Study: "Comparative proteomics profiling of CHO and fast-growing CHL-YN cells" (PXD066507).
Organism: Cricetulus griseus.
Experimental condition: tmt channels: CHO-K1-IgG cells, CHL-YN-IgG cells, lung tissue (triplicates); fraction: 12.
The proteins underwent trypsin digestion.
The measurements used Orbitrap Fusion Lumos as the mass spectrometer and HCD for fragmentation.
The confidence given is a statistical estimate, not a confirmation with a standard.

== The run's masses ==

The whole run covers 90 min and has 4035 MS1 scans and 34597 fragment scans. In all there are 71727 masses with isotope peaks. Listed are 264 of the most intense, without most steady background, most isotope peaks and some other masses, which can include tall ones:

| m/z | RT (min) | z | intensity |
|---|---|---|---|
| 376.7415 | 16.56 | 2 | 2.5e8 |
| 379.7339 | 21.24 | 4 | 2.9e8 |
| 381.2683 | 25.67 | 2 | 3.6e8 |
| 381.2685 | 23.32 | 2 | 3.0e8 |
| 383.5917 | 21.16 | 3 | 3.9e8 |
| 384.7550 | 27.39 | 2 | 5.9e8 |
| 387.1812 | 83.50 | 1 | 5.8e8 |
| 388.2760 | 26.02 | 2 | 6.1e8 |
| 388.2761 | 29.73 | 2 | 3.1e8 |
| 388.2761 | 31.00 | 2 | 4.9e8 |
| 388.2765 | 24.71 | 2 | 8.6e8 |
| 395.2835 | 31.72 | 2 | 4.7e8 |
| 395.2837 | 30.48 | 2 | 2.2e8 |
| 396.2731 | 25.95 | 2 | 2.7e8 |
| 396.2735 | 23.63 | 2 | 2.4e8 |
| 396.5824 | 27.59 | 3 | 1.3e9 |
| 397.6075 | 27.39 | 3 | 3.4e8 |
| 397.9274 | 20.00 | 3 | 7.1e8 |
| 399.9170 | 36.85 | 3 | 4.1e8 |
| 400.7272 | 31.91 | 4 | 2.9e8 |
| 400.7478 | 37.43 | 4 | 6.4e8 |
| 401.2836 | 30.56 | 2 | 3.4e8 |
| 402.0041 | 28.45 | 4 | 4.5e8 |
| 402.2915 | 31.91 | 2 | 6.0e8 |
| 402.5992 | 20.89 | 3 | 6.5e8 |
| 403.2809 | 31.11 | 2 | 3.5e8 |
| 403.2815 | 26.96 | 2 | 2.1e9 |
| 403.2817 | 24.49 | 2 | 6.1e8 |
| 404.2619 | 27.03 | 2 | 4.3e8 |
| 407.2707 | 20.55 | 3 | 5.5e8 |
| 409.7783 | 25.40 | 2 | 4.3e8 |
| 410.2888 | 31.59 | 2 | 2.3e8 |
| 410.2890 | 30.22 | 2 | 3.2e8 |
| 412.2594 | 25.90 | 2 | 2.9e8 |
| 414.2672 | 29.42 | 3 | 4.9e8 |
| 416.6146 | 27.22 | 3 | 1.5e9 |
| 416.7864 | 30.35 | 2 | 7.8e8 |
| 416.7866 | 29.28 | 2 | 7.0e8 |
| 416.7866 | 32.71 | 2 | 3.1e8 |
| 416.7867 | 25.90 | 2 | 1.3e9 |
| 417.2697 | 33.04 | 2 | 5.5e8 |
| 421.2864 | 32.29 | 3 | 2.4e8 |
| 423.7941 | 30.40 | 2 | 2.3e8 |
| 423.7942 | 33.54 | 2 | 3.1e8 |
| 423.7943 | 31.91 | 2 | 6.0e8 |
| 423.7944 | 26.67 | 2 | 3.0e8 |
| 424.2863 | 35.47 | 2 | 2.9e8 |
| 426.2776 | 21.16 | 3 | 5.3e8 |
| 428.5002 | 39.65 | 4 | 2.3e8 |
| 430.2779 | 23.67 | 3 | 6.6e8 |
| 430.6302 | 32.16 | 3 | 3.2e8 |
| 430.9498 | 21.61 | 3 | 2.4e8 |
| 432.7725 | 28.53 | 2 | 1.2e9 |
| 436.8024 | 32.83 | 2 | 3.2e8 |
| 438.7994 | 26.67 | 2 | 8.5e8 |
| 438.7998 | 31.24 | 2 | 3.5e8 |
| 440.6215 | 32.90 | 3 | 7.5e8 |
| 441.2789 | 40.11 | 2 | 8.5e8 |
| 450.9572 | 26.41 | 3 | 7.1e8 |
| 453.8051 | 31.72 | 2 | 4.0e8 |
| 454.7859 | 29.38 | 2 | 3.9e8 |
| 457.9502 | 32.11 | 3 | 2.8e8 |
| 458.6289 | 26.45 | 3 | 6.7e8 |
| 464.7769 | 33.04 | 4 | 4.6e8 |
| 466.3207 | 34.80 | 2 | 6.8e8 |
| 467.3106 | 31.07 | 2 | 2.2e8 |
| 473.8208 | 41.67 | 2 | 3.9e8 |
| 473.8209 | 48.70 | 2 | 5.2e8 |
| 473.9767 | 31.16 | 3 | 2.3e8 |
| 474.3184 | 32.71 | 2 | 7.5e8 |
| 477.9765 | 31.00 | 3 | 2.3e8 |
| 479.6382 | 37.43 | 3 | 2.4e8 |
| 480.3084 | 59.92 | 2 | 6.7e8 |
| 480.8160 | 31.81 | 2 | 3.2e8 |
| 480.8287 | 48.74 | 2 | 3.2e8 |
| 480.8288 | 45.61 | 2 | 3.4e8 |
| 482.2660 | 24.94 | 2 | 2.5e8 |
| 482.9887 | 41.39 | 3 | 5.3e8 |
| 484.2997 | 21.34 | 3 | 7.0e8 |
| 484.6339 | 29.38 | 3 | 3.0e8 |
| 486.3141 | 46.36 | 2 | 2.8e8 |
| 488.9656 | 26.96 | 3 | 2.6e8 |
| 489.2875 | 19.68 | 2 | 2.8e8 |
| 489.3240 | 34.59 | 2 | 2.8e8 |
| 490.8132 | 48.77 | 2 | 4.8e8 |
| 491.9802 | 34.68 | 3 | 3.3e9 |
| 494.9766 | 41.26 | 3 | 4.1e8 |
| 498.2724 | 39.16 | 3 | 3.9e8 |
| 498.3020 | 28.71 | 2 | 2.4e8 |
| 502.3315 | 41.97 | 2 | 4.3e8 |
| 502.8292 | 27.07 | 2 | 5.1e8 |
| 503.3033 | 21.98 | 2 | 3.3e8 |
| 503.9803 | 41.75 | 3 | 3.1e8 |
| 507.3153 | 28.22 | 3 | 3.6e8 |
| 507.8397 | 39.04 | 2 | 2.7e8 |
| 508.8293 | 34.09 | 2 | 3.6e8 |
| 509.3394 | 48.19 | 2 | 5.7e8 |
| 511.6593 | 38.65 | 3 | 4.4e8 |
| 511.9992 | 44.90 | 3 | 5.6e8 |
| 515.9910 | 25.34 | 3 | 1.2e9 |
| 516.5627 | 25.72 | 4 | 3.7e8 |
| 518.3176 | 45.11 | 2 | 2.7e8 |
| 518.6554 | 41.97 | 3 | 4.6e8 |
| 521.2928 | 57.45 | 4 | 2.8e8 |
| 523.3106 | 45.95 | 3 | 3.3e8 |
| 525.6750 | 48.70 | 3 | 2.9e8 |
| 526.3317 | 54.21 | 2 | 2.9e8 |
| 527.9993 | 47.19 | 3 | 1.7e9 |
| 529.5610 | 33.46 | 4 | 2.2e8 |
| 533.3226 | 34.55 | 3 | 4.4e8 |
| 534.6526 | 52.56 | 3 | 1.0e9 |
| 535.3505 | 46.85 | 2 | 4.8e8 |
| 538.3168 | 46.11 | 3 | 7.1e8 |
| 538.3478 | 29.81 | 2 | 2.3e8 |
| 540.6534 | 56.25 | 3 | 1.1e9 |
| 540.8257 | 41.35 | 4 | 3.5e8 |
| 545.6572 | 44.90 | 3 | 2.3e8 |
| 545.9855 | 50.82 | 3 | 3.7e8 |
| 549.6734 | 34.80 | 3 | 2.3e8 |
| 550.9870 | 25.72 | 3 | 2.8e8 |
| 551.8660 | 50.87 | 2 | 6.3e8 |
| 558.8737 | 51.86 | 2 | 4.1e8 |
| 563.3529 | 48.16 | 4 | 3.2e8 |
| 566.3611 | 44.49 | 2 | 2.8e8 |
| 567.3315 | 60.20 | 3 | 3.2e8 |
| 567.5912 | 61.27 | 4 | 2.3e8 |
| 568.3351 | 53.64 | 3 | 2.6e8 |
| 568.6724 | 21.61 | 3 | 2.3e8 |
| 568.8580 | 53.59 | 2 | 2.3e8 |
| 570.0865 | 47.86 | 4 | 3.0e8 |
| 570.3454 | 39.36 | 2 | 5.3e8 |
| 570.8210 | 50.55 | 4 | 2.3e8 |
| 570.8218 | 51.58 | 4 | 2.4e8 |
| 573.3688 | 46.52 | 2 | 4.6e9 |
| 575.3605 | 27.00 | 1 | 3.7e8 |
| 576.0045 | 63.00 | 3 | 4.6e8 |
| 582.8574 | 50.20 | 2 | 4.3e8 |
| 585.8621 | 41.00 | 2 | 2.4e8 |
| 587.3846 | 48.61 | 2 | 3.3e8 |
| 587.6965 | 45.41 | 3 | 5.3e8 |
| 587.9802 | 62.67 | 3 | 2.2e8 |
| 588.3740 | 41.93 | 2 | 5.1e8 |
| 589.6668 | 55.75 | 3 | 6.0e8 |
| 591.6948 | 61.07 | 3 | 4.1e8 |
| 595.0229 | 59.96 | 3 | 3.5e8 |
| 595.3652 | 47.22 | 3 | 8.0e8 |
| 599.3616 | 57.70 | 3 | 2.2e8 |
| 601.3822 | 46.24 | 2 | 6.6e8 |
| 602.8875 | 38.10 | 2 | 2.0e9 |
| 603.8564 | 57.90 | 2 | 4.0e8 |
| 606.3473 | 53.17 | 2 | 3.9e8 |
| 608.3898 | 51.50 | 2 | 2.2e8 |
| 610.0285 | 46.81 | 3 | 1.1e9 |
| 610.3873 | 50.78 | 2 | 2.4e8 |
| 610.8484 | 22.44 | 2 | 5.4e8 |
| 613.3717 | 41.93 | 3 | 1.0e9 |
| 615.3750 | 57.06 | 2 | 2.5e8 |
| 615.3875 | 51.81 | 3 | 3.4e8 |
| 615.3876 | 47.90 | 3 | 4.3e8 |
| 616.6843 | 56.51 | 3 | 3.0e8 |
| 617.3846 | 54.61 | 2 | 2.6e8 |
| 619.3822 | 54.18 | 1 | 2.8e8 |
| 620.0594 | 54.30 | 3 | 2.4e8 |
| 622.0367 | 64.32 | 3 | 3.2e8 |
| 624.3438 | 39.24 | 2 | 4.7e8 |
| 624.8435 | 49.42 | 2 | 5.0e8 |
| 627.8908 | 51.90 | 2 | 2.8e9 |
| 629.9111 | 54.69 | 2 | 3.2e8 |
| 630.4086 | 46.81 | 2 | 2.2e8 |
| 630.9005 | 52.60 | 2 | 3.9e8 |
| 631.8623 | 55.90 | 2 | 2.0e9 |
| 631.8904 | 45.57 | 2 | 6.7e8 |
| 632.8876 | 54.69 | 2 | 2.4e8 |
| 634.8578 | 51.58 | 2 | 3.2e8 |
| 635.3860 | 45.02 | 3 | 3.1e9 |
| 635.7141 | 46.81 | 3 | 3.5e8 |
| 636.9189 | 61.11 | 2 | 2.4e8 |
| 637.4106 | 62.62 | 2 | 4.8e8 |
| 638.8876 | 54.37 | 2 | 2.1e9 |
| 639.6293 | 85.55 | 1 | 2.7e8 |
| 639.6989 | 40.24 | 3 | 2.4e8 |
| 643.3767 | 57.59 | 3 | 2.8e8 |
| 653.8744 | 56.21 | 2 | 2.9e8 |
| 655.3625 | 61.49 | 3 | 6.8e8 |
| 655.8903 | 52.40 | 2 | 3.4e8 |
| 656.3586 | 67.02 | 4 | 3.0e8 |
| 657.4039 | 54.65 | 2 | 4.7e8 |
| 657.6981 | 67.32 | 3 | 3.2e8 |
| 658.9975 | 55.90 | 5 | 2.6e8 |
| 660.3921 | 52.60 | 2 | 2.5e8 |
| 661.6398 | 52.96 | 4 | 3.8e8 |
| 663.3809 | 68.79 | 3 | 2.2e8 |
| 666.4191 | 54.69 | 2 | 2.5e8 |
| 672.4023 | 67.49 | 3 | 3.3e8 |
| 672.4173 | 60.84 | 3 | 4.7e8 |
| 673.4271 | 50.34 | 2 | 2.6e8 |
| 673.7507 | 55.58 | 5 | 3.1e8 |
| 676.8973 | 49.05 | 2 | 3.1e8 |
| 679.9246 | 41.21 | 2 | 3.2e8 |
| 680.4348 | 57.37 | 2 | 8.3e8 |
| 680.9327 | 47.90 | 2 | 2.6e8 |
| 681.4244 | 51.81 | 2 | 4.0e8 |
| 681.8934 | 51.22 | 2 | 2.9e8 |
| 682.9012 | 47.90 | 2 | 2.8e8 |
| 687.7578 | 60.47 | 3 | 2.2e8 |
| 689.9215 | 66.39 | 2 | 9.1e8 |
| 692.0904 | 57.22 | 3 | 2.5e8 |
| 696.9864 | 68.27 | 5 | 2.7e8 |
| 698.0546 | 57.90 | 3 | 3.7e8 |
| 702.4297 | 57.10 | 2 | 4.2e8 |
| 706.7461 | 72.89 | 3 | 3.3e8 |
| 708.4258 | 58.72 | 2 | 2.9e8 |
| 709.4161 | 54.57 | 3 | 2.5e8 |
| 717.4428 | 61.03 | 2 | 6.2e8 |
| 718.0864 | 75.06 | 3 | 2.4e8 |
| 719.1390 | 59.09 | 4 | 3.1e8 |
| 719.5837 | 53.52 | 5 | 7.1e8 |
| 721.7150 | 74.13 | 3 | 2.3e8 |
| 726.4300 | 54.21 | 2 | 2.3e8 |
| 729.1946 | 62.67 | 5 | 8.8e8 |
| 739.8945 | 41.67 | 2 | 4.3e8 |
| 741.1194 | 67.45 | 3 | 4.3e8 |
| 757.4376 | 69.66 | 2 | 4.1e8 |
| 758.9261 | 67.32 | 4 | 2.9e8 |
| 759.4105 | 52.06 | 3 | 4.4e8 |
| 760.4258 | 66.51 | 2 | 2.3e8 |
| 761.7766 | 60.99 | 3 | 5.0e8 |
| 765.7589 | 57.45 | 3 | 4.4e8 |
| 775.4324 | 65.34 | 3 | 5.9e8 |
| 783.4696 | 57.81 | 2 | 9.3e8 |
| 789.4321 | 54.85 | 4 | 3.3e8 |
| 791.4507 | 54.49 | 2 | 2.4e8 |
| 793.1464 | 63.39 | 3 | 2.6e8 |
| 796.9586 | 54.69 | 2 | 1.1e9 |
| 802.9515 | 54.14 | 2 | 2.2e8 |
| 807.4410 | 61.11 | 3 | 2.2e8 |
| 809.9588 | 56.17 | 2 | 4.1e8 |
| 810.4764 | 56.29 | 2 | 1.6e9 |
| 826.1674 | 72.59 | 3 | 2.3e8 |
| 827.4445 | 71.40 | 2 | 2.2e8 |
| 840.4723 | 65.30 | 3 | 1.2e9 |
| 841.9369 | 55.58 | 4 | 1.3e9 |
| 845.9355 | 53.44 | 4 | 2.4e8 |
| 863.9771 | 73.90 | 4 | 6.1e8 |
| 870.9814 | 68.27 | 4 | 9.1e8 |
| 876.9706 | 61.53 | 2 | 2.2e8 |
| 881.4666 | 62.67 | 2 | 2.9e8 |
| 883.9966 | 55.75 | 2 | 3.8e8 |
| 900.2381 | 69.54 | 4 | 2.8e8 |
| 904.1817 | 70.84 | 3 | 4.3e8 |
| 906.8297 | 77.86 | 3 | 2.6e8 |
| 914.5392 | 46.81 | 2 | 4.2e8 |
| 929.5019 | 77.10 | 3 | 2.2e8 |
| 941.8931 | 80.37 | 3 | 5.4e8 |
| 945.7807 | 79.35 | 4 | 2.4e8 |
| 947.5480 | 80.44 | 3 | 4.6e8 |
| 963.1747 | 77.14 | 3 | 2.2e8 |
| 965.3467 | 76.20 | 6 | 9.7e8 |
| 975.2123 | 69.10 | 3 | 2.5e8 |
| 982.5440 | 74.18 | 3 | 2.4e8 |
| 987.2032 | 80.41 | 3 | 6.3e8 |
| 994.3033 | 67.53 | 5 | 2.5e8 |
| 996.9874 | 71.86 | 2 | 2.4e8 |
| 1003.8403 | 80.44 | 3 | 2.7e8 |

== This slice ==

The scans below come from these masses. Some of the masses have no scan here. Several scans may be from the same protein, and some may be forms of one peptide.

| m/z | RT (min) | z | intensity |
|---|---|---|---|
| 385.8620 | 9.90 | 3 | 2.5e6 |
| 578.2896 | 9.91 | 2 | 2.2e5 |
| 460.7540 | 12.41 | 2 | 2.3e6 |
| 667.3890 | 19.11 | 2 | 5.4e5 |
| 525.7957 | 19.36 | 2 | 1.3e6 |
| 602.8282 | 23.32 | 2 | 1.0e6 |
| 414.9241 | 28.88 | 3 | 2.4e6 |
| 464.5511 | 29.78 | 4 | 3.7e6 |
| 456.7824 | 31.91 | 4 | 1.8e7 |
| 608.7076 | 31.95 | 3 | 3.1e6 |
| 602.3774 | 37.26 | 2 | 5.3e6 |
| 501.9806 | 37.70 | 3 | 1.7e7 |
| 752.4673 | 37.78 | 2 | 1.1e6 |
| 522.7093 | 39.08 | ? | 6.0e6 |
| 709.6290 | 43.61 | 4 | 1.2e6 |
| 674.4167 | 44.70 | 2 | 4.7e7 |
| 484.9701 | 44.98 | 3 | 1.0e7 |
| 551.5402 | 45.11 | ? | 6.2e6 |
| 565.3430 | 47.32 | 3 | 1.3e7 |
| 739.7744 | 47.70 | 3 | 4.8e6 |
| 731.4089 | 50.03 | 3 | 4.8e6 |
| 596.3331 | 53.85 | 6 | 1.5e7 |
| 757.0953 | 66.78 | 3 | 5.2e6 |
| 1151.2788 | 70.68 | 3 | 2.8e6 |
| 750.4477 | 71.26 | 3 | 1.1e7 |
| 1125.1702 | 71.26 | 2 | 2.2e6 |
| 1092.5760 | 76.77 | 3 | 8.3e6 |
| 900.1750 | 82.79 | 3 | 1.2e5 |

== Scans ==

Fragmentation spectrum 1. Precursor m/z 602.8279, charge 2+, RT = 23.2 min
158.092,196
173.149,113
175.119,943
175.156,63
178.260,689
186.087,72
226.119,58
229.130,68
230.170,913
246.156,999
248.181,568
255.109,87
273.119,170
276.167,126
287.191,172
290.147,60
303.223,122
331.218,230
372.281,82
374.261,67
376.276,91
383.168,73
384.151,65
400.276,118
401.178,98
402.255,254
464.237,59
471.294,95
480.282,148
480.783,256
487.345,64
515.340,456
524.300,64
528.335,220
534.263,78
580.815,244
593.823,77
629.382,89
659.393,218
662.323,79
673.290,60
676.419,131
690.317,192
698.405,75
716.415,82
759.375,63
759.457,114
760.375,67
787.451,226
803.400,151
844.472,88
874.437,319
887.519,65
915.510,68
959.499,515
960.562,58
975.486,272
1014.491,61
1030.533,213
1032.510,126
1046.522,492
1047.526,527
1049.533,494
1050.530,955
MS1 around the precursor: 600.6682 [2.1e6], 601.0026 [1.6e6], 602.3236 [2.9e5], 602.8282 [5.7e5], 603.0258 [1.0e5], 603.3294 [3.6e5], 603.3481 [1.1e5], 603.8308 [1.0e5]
Best match: [+229.1629]-TALSGQQDR
ID confidence: high, 99%
From: procollagen-proline 3-dioxygenase (P3h2, A0A8C2MV81)
Fragment assignments:
175.119	y1
230.170	tag ion
515.340	b3
874.437	y8
402.255	b2
331.218	b1
787.451	b6
659.393	b5
1030.533	b8
158.092	y1-NH3
690.317	y6
273.119	y2-NH3
803.400	y7
303.223	a1
759.457	a6
401.178	y3-NH3
593.823	precursor-H2O 2+
915.510	b7
374.261	a2
887.519	a7
487.345	a3
673.290	y6-NH3
290.147	y2

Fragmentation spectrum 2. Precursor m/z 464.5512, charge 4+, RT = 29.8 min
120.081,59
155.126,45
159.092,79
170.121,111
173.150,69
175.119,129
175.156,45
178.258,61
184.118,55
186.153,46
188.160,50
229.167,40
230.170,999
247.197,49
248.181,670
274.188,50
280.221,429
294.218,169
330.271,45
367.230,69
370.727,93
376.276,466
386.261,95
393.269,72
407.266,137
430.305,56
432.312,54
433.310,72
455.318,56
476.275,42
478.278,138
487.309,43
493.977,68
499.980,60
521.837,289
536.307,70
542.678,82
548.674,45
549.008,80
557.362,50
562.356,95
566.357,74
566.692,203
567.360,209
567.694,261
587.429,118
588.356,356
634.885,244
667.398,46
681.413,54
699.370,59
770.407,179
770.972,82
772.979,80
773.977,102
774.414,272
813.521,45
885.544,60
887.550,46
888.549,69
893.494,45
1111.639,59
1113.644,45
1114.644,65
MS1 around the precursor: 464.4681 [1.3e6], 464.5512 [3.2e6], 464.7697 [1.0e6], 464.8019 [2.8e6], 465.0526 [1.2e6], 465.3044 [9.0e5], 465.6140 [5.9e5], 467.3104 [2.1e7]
Best match: [+229.1629]-K[+229.1629]PEPK[+229.1629]PDK[+229.1629]
ID confidence: fairly high, 95%
From: SH3 and PX domain-containing protein 2B (Sh3pxd2b, A0A8C2LT60)
Fragment assignments:
230.170	tag ion
376.276	y1
588.356	y3
521.837	y5 2+
634.885	y7 2+
294.218	b1 2+
407.266	b3 2+
587.429	b1
493.977	b7 3+
681.413	int. PEPK[+229.1629]
667.398	int. PK[+229.1629]PD
893.494	int. PEPK[+229.1629]PD
813.521	b3

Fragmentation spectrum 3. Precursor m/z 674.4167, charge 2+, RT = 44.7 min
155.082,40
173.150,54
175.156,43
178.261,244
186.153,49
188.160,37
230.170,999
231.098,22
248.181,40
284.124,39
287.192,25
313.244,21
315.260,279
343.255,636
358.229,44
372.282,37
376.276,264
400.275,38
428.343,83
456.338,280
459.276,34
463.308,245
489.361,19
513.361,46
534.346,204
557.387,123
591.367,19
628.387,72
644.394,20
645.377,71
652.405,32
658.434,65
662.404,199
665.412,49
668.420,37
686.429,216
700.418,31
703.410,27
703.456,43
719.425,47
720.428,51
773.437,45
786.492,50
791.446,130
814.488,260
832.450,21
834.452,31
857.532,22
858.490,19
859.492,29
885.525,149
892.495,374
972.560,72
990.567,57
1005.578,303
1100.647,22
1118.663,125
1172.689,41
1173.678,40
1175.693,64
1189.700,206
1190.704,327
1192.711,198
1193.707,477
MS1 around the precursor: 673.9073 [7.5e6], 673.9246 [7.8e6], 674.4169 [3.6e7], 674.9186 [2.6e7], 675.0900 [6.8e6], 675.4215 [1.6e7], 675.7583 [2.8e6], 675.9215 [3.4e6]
Best match: [+229.1629]-LITEQASK[+229.1629]
ID confidence: high, 99%
From: Isocitrate dehydrogenase [NAD] subunit, mitochondrial (Idh3a, A0A8C2M7Q8)
Fragment assignments:
230.170	tag ion
343.255	b1
892.495	y6
1005.578	y7
456.338	b2
315.260	a1
376.276	y1
814.488	b5
463.308	y2
686.429	b4
534.346	y3
662.404	y4
885.525	b6
791.446	y5
557.387	b3
428.343	a2
972.560	b7
645.377	y4-NH3
658.434	a4
786.492	a5
665.412	precursor-H2O 2+
773.437	y5-H2O
668.420	b4-H2O
231.098	int. TE
857.532	a6
644.394	y4-H2O

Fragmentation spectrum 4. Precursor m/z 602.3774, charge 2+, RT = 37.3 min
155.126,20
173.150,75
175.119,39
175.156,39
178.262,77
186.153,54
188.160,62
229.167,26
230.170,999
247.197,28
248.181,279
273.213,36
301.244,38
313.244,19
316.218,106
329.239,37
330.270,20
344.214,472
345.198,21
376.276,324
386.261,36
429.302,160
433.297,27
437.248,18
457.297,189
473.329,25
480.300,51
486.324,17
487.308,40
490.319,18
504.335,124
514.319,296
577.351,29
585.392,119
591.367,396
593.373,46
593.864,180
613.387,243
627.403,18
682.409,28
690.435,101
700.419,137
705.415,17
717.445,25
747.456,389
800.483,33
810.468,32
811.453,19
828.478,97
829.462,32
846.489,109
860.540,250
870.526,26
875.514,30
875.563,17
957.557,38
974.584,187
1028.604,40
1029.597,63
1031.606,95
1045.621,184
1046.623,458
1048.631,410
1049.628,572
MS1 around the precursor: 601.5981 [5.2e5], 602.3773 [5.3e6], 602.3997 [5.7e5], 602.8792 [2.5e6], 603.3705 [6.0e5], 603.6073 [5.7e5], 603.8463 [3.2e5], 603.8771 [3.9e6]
Best match: [+229.1629]-NLGVSQK[+229.1629]
ID confidence: high, 99%
From: Oxysterol-binding protein (Osbpl3, A0A8C2MEM6)
Fragment assignments:
230.170	tag ion
344.214	b1
591.367	y3
747.456	y5
376.276	y1
514.319	b3
860.540	y6
613.387	b4
457.297	b2
593.864	precursor-NH3 2+
429.302	a2
700.419	b5
504.335	y2
585.392	a4
316.218	a1
690.435	y4
828.478	b6
593.373	precursor-H2O 2+
487.308	y2-NH3
800.483	a6
810.468	b6-H2O
682.409	b5-H2O
811.453	b6-NH3
486.324	a3

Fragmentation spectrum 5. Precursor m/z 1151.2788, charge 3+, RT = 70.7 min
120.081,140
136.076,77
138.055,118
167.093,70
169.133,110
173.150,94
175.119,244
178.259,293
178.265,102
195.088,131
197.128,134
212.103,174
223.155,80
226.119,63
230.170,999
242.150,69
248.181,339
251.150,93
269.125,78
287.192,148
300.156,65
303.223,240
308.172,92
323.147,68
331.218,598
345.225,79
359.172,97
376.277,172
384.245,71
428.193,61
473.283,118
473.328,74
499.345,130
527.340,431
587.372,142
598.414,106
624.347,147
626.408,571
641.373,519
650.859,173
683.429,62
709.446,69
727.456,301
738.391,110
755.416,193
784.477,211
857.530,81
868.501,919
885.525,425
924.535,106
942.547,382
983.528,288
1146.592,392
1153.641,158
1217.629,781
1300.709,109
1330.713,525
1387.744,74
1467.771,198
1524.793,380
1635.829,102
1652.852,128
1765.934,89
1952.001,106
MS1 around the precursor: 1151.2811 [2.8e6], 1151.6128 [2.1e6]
Best match: [+229.1629]-TPVVTGTGPNFSLGELQGHLAYDLNPAGAGLR
ID confidence: high, 99%
From: Nuclear factor 1 (Nfic, A0A8C2MCW7)
Fragment assignments:
230.170	tag ion
868.501	y9
1217.629	y12
331.218	b1
626.408	b4
1330.713	y13
641.373	y7
527.340	b3
885.525	b7
1146.592	y11
942.547	b8
1524.793	y15
727.456	b5
983.528	y10
175.119	y1
303.223	a1
784.477	b6
1467.771	y14
755.416	y8
212.103	int. PN
1153.641	b10
624.347	y7-NH3
120.081	F immonium
197.128	int. PV
195.088	int. GH
499.345	a3
1652.852	y16
473.283	y5
169.133	int. PV-CO
738.391	y8-NH3
1300.709	b11
598.414	a4
924.535	b8-H2O
1952.001	y19
1635.829	y16-NH3
359.172	int. PNF
251.150	int. HL
308.172	int. GHL
1765.934	y17
857.530	a7
223.155	int. HL-CO
345.225	y3
269.125	int. GPN
136.076	Y immonium
1387.744	b12
167.093	int. GH-CO
242.150	int. LQ
709.446	b5-H2O
323.147	int. QGH
300.156	int. LGE
226.119	int. PAG

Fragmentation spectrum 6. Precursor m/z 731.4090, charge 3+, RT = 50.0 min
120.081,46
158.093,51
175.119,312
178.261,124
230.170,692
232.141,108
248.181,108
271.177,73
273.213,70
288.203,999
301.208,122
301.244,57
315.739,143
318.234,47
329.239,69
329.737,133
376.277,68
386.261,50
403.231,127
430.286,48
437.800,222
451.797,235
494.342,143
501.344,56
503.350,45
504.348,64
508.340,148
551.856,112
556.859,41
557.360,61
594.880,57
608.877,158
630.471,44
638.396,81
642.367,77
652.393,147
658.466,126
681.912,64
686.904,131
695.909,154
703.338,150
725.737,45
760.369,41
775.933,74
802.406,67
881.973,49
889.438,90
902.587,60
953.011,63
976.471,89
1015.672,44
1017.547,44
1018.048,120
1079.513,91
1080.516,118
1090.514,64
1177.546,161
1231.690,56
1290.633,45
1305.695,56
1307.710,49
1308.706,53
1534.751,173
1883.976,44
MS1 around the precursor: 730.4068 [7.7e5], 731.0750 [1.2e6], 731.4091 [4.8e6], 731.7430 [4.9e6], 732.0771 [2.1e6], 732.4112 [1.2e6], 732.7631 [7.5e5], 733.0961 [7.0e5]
Best match: [+229.1629]-AK[+229.1629]PFLSNSSVGQDDIR
ID confidence: high, 99%
From: SH3 and PX domain-containing protein 2B (Sh3pxd2b, A0A8C2LT60)
Fragment assignments:
288.203	y2
230.170	tag ion
175.119	y1
451.797	b4 2+
1534.751	y14
1177.546	y11
608.877	b7 2+
695.909	b9 2+
703.338	y6
508.340	b5 2+
652.393	b8 2+
329.737	b2 2+
686.904	b9-H2O 2+
403.231	y3
658.466	b2
301.208	b1
551.856	b6 2+
889.438	y8
976.471	y9
271.177	y2-NH3
273.213	a1
802.406	y7
1090.514	y10
953.011	b14 2+
902.587	b4
158.093	y1-NH3
120.081	F immonium
1290.633	y12
725.737	precursor-NH3 3+
630.471	a2
1015.672	b5

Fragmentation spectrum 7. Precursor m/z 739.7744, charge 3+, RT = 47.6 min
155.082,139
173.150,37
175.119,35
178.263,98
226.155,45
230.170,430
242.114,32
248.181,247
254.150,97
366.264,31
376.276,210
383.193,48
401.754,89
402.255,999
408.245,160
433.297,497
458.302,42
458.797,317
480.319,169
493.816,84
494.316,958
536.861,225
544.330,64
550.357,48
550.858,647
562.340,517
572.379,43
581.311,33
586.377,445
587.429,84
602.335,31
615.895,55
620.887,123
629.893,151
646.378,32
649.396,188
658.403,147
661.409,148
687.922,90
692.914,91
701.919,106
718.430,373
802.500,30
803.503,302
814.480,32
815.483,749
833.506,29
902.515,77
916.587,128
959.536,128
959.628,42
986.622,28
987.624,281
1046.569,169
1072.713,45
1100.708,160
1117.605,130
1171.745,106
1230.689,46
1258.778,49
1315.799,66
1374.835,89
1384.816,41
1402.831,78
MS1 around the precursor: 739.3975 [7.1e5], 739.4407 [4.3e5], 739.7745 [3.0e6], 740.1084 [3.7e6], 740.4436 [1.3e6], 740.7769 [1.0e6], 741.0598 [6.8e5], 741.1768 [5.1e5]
Best match: [+229.1629]-K[+229.1629]TDIALASGSPGVEGK[+229.1629]
ID confidence: high, 99%
From: OTU domain-containing protein 4 (Otud4, A0A8C2QDI9)
Fragment assignments:
402.255	b3 2+
494.316	b5 2+
815.483	y6
550.858	b6 2+
562.340	y3
433.297	y2
586.377	b7 2+
230.170	tag ion
718.430	y5
458.797	b4 2+
803.503	b3
987.624	b5
376.276	y1
649.396	b9-H2O 2+
1046.569	y9
1100.708	b6
408.245	y6 2+
629.893	b8 2+
661.409	y4
658.403	b9 2+
155.082	int. PG
1117.605	y10
916.587	b4
959.536	y8
620.887	b8-H2O 2+
701.919	b10 2+
1171.745	b7
254.150	int. PGV
692.914	b10-H2O 2+
1374.835	a10
587.429	b1
1402.831	b10
902.515	y7
1315.799	b9
544.330	y3-H2O
1258.778	b8
383.193	int. PGVE
1230.689	y11
1072.713	a6
959.628	a5
1384.816	b10-H2O
242.114	int. GSP

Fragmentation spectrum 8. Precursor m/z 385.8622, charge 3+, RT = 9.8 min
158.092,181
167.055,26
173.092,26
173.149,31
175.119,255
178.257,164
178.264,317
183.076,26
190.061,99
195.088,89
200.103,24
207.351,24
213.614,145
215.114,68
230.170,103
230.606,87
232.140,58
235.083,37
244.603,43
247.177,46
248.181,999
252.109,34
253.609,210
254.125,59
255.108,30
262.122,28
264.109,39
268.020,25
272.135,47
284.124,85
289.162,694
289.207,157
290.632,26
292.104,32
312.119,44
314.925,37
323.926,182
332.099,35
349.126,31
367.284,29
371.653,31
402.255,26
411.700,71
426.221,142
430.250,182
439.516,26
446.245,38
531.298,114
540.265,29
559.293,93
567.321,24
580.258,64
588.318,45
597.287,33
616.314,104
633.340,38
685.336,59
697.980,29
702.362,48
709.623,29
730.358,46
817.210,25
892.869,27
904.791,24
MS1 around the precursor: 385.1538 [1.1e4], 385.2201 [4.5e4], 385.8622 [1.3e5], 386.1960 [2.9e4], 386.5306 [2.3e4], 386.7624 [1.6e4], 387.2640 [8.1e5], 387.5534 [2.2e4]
Best match: [+229.1629]-EQENHNR
ID confidence: fairly high, 85%
From: GATOR1 complex protein DEPDC5 (Depdc5, A0A9J7EU59)
Fragment assignments:
289.162	y2
175.119	y1
158.092	y1-NH3
213.614	y3 2+
426.221	y3
616.314	b3
230.170	tag ion
702.362	a4
272.135	y2-NH3
730.358	b4
588.318	a3
540.265	y4
262.122	y4-NH3 2+

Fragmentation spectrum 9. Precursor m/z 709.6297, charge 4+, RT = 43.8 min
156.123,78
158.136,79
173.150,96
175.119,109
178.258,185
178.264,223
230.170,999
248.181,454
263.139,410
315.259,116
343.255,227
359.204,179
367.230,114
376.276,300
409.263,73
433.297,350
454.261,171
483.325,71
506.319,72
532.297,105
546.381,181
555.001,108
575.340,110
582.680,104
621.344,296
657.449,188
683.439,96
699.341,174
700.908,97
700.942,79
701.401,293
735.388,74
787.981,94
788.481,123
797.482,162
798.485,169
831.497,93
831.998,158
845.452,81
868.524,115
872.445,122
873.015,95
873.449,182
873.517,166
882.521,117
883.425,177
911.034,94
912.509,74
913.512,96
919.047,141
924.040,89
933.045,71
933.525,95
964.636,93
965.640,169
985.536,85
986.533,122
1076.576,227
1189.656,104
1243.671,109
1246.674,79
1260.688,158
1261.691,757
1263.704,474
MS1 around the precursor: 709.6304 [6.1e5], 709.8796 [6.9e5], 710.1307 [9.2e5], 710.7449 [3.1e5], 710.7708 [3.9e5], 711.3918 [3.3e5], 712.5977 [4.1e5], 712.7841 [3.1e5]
Best match: [+229.1629]-K[+229.1629]TEMDK[+229.1629]SPFNSPSPQDSPR
ID confidence: fairly high, 90%
From: Nuclear factor 1 (Nfic, A0A8C2MCW7)
Fragment assignments:
230.170	tag ion
359.204	y3
883.425	y8
699.341	y6
175.119	y1
532.297	b5 2+
933.525	b10 2+
409.263	b3 2+

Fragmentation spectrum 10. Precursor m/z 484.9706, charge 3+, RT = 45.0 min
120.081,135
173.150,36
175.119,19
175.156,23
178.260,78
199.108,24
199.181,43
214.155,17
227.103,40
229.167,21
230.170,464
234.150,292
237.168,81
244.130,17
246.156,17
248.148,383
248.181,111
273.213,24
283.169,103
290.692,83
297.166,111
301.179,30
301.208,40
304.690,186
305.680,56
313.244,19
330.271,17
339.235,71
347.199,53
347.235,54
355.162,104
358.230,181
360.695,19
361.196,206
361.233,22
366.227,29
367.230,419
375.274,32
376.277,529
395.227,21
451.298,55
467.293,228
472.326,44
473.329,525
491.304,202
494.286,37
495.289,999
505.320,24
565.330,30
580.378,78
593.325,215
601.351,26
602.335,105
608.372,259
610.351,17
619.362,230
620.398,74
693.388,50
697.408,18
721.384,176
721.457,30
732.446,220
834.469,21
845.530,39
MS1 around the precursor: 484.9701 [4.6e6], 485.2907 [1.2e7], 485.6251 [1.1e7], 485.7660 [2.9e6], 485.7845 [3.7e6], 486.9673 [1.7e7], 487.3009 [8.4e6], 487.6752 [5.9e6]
Best match: [+229.1629]-AGHLILQDK[+229.1629]
ID confidence: high, 99%
From: 28S rRNA (cytosine-C(5))-methyltransferase (Nsun5, A0A8C2LKC7)
Fragment assignments:
495.289	b3
376.277	y1
230.170	tag ion
248.148	b3 2+
608.372	b4
619.362	y3
467.293	a3
732.446	y4
491.304	y2
304.690	b4 2+
358.230	b2
602.335	y3-NH3
580.378	a4
301.208	b1
845.530	y5
721.457	b5
301.179	y3-H2O 2+
601.351	y3-H2O
273.213	a1
361.233	b5 2+
246.156	y2 2+
Probable co-eluting peptide: [+229.1629]-HPEQIFPK[+229.1629]/3 at m/z 485.29, with y2 473.329, b3 593.325, y3 620.398, b4 721.384, b5 834.469

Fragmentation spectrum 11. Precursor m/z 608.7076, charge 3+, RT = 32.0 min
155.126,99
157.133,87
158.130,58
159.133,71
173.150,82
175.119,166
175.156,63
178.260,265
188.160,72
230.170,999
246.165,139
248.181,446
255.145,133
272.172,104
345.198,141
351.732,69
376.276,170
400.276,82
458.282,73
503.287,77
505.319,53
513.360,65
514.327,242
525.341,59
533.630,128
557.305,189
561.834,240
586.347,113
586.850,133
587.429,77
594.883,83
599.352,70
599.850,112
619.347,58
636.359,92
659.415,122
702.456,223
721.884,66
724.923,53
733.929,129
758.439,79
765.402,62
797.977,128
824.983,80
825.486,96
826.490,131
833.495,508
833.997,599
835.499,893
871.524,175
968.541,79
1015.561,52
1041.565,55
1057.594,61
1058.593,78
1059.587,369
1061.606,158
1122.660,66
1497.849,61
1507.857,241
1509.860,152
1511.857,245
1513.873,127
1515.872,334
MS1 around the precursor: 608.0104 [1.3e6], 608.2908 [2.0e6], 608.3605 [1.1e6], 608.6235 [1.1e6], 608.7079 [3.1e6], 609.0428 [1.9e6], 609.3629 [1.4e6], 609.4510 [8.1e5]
Best match: [+229.1629]-K[+229.1629]DK[+229.1629]EMEK[+229.1629]
ID confidence: fairly high, 90%
From: a variant or close relative of Protein CDV3 homolog isoform X5 (Cdv3, A0A9J7G167)
Fragment assignments:
230.170	tag ion
561.834	y5 2+
702.456	b2
376.276	y1
636.359	y3
594.883	b4 2+
587.429	b1
351.732	b2 2+
1122.660	y5
765.402	y4
619.347	y6 2+
505.319	y2
724.923	b6 2+

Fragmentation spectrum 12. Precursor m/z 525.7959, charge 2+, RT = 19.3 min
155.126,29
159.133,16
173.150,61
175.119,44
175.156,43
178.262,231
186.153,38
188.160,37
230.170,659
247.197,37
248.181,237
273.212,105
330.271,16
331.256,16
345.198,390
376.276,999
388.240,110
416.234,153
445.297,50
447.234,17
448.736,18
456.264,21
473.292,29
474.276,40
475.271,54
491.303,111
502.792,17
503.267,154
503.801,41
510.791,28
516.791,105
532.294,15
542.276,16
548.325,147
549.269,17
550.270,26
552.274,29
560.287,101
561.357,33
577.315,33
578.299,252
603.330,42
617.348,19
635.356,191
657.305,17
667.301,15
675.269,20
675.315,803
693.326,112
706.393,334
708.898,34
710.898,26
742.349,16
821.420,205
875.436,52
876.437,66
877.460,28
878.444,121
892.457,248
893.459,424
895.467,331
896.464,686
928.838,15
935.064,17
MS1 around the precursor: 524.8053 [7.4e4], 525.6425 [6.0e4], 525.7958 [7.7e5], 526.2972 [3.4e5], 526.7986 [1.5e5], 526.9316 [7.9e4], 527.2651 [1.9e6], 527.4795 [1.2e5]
Best match: no reliable match

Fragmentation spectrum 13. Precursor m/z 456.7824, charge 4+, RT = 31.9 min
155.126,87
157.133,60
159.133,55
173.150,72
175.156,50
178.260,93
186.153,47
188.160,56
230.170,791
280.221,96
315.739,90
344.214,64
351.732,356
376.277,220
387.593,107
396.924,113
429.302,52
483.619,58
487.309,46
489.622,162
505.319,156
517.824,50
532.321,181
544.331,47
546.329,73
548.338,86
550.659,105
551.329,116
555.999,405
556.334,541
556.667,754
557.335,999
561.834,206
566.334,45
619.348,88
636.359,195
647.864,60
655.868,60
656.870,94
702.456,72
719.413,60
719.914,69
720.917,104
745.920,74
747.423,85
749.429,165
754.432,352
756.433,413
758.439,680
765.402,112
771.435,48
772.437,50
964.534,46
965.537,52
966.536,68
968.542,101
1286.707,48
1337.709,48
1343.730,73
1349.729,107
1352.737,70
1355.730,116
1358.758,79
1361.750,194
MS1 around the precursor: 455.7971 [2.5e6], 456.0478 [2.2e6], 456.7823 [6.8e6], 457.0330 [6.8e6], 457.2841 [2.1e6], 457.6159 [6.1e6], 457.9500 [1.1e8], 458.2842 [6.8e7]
Same neutral mass as scan 11, at another charge and at about the same time. The peaks in common include that scan's b2, b2 2+, y1, y2, y3, y4, y5 2+ and y6 2+.
Best match: [+229.1629]-K[+229.1629]DK[+229.1629]EMEK[+229.1629]
ID confidence: high, 99%
From: a variant or close relative of Protein CDV3 homolog isoform X5 (Cdv3, A0A9J7G167)
Fragment assignments:
230.170	tag ion
351.732	b2 2+
376.277	y1
561.834	y5 2+
636.359	y3
505.319	y2
396.924	b4 3+
765.402	y4
619.348	y6 2+
702.456	b2
483.619	b6 3+
487.309	y2-H2O

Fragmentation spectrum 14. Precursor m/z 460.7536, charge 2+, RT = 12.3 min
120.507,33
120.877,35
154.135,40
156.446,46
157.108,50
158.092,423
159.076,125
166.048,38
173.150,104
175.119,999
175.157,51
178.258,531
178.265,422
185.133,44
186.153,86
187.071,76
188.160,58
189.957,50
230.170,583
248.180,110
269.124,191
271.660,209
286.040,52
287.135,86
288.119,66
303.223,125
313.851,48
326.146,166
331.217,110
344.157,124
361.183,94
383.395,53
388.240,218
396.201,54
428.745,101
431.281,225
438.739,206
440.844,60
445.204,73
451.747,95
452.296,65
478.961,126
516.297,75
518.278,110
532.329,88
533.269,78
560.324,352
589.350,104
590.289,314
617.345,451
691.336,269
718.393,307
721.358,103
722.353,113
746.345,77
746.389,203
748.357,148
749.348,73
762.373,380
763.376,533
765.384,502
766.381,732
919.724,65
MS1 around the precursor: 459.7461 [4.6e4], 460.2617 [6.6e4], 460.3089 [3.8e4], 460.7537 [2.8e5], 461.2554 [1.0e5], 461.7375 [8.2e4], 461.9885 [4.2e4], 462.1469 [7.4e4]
Best match: [+229.1629]-TGATGER
ID confidence: fairly high, 95%
From: Kinesin-like protein KIF21A (H671_2g5680, A0A061IJS3)
Fragment assignments:
175.119	y1
230.170	tag ion
617.345	b5
158.092	y1-NH3
560.324	b4
590.289	y6
718.393	a6
431.281	a3
388.240	b2
746.389	b6
303.223	a1
344.157	y3-NH3
331.217	b1
589.350	a5
451.747	precursor-H2O 2+
361.183	y3
532.329	a4
287.135	y2-NH3
533.269	y5
445.204	y4-NH3
288.119	int. TGE
157.108	y1-H2O

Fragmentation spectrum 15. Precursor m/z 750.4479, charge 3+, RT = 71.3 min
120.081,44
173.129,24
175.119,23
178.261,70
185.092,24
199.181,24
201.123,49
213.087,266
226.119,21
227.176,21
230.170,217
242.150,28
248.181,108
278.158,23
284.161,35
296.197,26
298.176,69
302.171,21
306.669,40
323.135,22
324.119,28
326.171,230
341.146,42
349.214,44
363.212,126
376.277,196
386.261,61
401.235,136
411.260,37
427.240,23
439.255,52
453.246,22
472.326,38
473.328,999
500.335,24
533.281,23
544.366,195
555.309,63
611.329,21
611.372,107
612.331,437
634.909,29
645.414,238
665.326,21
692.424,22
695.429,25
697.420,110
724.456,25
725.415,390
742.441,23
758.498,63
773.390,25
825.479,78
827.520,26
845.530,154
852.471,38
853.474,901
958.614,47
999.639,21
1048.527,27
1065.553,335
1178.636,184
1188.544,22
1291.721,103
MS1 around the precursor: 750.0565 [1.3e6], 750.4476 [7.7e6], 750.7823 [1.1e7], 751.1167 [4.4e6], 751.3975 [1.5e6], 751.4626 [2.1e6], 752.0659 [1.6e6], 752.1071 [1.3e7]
Best match: [+229.1629]-GNPGGIQPDLLISLTAPK[+229.1629]
ID confidence: high, 99%
From: NAD(P)H-hydrate epimerase (Naxe, A0A8C2MZF4)
Fragment assignments:
473.328	y2
853.474	b7
612.331	b5
725.415	b6
1065.553	b9
213.087	int. PD
645.414	y4
326.171	int. PDL
230.170	tag ion
376.277	y1
544.366	y3
1178.636	b10
845.530	y6
401.235	b2
697.420	a6
1291.721	b11
825.479	a7
555.309	b4
758.498	y5
439.255	int. PDLL
201.123	int. IS
958.614	y7
341.146	int. QPD
284.161	int. SLT-H2O
242.150	int. IQ
1048.527	b9-NH3
827.520	y6-H2O
185.092	int. PD-CO
173.129	int. IS-CO
199.181	int. LL-CO
453.246	int. PGGIQ
227.176	int. LL
226.119	int. QP
302.171	int. SLT

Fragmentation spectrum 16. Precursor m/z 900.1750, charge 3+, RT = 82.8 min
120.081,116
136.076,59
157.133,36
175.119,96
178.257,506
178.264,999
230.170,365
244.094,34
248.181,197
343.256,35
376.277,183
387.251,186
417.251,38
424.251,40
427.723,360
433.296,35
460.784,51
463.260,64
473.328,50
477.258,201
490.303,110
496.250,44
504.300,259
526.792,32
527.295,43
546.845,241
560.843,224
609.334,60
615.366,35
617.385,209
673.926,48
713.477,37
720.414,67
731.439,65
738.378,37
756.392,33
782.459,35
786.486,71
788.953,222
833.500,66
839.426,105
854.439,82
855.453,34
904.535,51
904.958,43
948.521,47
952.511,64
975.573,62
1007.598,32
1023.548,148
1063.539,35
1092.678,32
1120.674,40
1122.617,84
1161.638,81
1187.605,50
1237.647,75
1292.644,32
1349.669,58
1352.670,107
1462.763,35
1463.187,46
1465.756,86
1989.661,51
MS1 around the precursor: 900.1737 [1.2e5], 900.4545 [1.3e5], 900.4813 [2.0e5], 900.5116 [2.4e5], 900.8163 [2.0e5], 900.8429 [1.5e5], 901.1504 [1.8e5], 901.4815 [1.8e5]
Best match: [+229.1629]-AK[+229.1629]DFSLILDDVAITELSFSR
ID confidence: high, 99%
From: Prohibitin (Phb2, A0A8C2QFN4)
Fragment assignments:
230.170	tag ion
504.300	b5 2+
560.843	b6 2+
788.953	b10 2+
617.385	b7 2+
387.251	b3 2+
1023.548	y9
120.081	F immonium
1352.670	y12
839.426	y7
175.119	y1
1465.756	y13
1122.617	y10
1237.647	y11
731.439	b9 2+
952.511	y8
609.334	y5
460.784	b4 2+
673.926	b8 2+
496.250	y4
1120.674	b6
738.378	y6
1007.598	b5
1092.678	a6

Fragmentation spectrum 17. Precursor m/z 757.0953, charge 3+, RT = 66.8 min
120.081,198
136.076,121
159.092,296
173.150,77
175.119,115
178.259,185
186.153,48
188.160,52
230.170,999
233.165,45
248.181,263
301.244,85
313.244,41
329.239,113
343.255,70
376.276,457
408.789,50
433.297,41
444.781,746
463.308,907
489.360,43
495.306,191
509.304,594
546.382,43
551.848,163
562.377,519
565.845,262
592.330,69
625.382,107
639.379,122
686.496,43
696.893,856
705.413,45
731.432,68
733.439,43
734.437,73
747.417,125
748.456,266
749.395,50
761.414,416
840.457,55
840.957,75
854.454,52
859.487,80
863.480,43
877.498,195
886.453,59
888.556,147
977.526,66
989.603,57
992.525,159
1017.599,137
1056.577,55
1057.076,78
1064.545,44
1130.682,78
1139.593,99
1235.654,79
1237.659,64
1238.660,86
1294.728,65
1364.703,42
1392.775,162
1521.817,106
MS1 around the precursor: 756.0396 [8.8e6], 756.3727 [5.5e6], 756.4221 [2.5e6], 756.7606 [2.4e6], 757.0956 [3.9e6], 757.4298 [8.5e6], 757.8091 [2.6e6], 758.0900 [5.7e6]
Best match: [+229.1629]-VK[+229.1629]SDELFDEWVSK[+229.1629]
ID confidence: high, 99%
From: Oxysterol-binding protein (Osbpl3, A0A8C2MEM6)
Fragment assignments:
230.170	tag ion
463.308	y2
696.893	b8 2+
444.781	b4 2+
509.304	b5 2+
562.377	y3
376.276	y1
761.414	b9 2+
159.092	W immonium
748.456	y4
565.845	b6 2+
120.081	F immonium
877.498	y5
1392.775	b8
992.525	y6
888.556	b4
1017.599	b5
639.379	b7 2+
329.239	b1
1521.817	b9
1139.593	y7
301.244	a1
859.487	y5-H2O
1235.654	y8-NH3
1130.682	b6
731.432	y4-NH3
989.603	a5
854.454	b10 2+
686.496	b2
1364.703	y9-NH3

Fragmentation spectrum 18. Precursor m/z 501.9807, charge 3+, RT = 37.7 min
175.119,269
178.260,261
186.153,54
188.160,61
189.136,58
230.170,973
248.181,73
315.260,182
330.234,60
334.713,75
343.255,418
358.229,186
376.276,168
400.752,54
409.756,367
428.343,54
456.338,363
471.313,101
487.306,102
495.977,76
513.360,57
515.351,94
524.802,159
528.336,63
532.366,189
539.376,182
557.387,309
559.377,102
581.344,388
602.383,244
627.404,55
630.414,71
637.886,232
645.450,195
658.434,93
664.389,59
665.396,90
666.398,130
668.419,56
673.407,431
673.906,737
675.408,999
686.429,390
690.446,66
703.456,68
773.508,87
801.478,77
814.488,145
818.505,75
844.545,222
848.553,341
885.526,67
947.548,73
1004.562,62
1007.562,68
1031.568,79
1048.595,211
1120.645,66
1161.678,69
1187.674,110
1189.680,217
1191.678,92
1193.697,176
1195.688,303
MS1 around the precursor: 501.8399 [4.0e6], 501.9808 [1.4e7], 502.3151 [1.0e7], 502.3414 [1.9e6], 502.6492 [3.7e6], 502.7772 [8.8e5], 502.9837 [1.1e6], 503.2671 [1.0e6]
Relative to scan 3, this peptide measures about 156.10 Da heavier. Recurring here: that scan's b1, b2, b3, b4, b5 and b6. Shifted by that mass: that scan's y3 to 690.446 (y4 here), y4 to 818.505 (y5 here), y5 to 947.548 (y6 here), y6 to 1048.595 (y7 here), y7 to 1161.678 (y8 here).
Best match: [+229.1629]-LITEQASK[+229.1629]R
ID confidence: high, 99%
From: Isocitrate dehydrogenase [NAD] subunit, mitochondrial (Idh3a, A0A8C2M7Q8)
Fragment assignments:
230.170	tag ion
343.255	b1
686.429	b4
581.344	y8 2+
409.756	y5 2+
456.338	b2
557.387	b3
175.119	y1
602.383	y3-NH3
1048.595	y7
315.260	a1
539.376	b3-H2O
524.802	y7 2+
814.488	b5
515.351	y2-NH3
658.434	a4
1031.568	y7-NH3
801.478	y5-NH3
495.977	precursor-H2O 3+
818.505	y5
947.548	y6
1161.678	y8
885.526	b6
690.446	y4
668.419	b4-H2O
400.752	y5-H2O 2+
428.343	a2

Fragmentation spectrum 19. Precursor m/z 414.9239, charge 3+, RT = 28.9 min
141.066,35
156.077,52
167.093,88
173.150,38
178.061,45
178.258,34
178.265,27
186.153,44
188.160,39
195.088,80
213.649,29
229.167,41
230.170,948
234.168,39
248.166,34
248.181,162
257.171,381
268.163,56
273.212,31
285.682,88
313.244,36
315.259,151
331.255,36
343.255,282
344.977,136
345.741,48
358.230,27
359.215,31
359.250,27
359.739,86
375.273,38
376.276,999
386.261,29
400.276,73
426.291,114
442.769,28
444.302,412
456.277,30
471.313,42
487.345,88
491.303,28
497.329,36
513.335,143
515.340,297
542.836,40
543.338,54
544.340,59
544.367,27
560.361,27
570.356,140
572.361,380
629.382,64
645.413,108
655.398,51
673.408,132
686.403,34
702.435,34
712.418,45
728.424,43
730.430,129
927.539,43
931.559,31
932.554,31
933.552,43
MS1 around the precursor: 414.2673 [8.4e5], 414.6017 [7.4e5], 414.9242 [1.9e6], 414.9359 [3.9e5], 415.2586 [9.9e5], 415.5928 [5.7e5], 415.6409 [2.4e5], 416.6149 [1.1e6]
Best match: [+229.1629]-LTAGTGHK[+229.1629]
ID confidence: high, 99%
From: Nuclear pore complex protein Nup160 (Nup160, A0A8C2MZK6)
Fragment assignments:
376.276	y1
230.170	tag ion
444.302	b2
257.171	y2 2+
572.361	b4
515.340	b3
343.255	b1
315.259	a1
513.335	y2
570.356	y3
673.408	b5
730.430	b6
426.291	b2-H2O
645.413	a5
167.093	int. GH-CO
285.682	y3 2+
487.345	a3
195.088	int. GH
655.398	b5-H2O
712.418	b6-H2O
728.424	y5
497.329	b3-H2O
702.435	a6
359.250	y1-NH3
544.367	a4

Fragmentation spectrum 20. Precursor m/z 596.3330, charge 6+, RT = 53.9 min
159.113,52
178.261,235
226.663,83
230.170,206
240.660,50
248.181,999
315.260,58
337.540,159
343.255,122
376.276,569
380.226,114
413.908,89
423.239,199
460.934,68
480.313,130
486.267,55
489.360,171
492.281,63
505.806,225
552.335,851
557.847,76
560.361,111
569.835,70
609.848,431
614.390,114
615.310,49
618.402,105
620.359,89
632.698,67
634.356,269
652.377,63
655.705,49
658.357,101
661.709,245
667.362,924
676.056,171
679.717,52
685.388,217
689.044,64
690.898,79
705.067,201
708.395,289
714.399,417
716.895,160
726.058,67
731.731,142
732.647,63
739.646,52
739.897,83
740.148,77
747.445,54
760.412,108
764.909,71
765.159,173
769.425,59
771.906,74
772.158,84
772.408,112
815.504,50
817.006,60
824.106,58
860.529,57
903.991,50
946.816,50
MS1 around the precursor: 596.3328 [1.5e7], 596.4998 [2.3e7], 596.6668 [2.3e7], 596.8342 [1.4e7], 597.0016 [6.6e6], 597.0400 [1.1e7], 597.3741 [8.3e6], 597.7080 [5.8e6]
Best match: not identified

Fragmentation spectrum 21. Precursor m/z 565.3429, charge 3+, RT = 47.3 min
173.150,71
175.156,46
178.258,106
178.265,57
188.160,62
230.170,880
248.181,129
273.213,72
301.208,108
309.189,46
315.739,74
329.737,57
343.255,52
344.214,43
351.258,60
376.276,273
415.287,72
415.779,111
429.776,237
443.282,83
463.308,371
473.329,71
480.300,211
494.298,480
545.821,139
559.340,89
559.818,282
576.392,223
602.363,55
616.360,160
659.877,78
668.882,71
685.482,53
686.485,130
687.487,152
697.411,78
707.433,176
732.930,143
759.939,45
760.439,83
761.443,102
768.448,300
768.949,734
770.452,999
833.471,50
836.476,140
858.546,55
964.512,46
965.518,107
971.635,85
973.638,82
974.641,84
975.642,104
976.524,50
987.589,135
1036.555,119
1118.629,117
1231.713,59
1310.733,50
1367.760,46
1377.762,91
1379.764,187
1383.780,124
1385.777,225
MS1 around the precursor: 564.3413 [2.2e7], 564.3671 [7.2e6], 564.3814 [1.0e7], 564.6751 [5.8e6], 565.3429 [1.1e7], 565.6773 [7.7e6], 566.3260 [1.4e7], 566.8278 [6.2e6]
Best match: [+229.1629]-AK[+229.1629]AEEMLSK[+229.1629]
ID confidence: high, 99%
From: Growth factor receptor-bound protein 2 isoform X1 (Grb2, A0A9J7GBD5)
Fragment assignments:
230.170	tag ion
494.298	b5 2+
463.308	y2
559.818	b6 2+
376.276	y1
429.776	b4 2+
576.392	y3
707.433	y4
616.360	b7 2+
836.476	y5
987.589	b5
1036.555	y7
1118.629	b6
301.208	b1
965.518	y6
559.340	precursor-H2O 3+
697.411	y8 2+
659.877	b8 2+
273.213	a1
1231.713	b7
329.737	b2 2+
858.546	b4

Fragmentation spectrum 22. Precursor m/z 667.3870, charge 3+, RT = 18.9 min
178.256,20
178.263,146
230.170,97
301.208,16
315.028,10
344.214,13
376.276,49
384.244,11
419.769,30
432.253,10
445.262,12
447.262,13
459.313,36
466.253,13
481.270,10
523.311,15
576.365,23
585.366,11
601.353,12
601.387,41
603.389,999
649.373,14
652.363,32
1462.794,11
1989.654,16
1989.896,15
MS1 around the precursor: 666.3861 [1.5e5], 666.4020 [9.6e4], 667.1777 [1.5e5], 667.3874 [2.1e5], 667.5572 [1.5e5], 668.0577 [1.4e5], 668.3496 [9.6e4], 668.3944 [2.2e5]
Best match: unknown

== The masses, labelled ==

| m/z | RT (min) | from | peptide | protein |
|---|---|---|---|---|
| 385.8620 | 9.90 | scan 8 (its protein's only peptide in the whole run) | [+229.1629]-EQENHNR | Depdc5 (rests on one peptide) |
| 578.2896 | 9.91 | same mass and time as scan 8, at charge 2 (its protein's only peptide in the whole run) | [+229.1629]-EQENHNR | Depdc5 (rests on one peptide) |
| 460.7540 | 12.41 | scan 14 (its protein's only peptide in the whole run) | [+229.1629]-TGATGER | Kinesin-like protein KIF21A (A0A061IJS3) (rests on one peptide) |
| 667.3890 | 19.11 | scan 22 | unknown | - |
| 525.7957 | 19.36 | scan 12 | unknown | - |
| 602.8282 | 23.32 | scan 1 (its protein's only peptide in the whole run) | [+229.1629]-TALSGQQDR | P3h2 (rests on one peptide) |
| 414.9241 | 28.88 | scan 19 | [+229.1629]-LTAGTGHK[+229.1629] | Nup160 |
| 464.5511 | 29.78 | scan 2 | [+229.1629]-K[+229.1629]PEPK[+229.1629]PDK[+229.1629] | Sh3pxd2b |
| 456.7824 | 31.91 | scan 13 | [+229.1629]-K[+229.1629]DK[+229.1629]EMEK[+229.1629] | a variant or close relative of Cdv3 |
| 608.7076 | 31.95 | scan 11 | [+229.1629]-K[+229.1629]DK[+229.1629]EMEK[+229.1629] | a variant or close relative of Cdv3 |
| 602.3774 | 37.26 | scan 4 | [+229.1629]-NLGVSQK[+229.1629] | Osbpl3 |
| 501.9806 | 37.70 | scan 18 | [+229.1629]-LITEQASK[+229.1629]R | Idh3a |
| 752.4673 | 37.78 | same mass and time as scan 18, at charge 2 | [+229.1629]-LITEQASK[+229.1629]R | Idh3a |
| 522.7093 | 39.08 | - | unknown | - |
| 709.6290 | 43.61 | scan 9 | [+229.1629]-K[+229.1629]TEMDK[+229.1629]SPFNSPSPQDSPR | Nfic |
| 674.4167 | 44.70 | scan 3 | [+229.1629]-LITEQASK[+229.1629] | Idh3a |
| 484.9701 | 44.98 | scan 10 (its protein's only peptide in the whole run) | [+229.1629]-AGHLILQDK[+229.1629] | Nsun5 (rests on one peptide) |
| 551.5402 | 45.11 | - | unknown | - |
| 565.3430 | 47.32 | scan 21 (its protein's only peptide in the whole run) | [+229.1629]-AK[+229.1629]AEEMLSK[+229.1629] | Grb2 (rests on one peptide) |
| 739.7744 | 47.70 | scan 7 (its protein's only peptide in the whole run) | [+229.1629]-K[+229.1629]TDIALASGSPGVEGK[+229.1629] | Otud4 (rests on one peptide) |
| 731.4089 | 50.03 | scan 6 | [+229.1629]-AK[+229.1629]PFLSNSSVGQDDIR | Sh3pxd2b |
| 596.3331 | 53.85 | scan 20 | unknown | - |
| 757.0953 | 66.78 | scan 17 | [+229.1629]-VK[+229.1629]SDELFDEWVSK[+229.1629] | Osbpl3 |
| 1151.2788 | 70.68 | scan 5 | [+229.1629]-TPVVTGTGPNFSLGELQGHLAYDLNPAGAGLR | Nfic |
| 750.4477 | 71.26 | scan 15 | [+229.1629]-GNPGGIQPDLLISLTAPK[+229.1629] | Naxe |
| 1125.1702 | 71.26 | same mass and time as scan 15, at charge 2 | [+229.1629]-GNPGGIQPDLLISLTAPK[+229.1629] | Naxe |
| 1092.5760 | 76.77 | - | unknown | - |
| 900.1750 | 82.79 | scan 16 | [+229.1629]-AK[+229.1629]DFSLILDDVAITELSFSR | Phb2 |

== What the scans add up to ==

- Scans 2 and 6: 2 peptides of SH3 and PX domain-containing protein 2B (Sh3pxd2b, A0A8C2LT60). These scans cover residues 570-577 and 799-814 of its 904 residues.
- Scans 3 and 18: 2 peptides of Isocitrate dehydrogenase [NAD] subunit, mitochondrial (Idh3a, A0A8C2M7Q8). These scans cover residues 186-194 of its 382 residues.
- Scans 4 and 17: 2 peptides of Oxysterol-binding protein (Osbpl3, A0A8C2MEM6). These scans cover residues 6-12 and 127-139 of its 886 residues.
- Scans 5 and 9: 2 peptides of Nuclear factor 1 (Nfic, A0A8C2MCW7). These scans cover residues 237-268 and 327-345 of its 439 residues.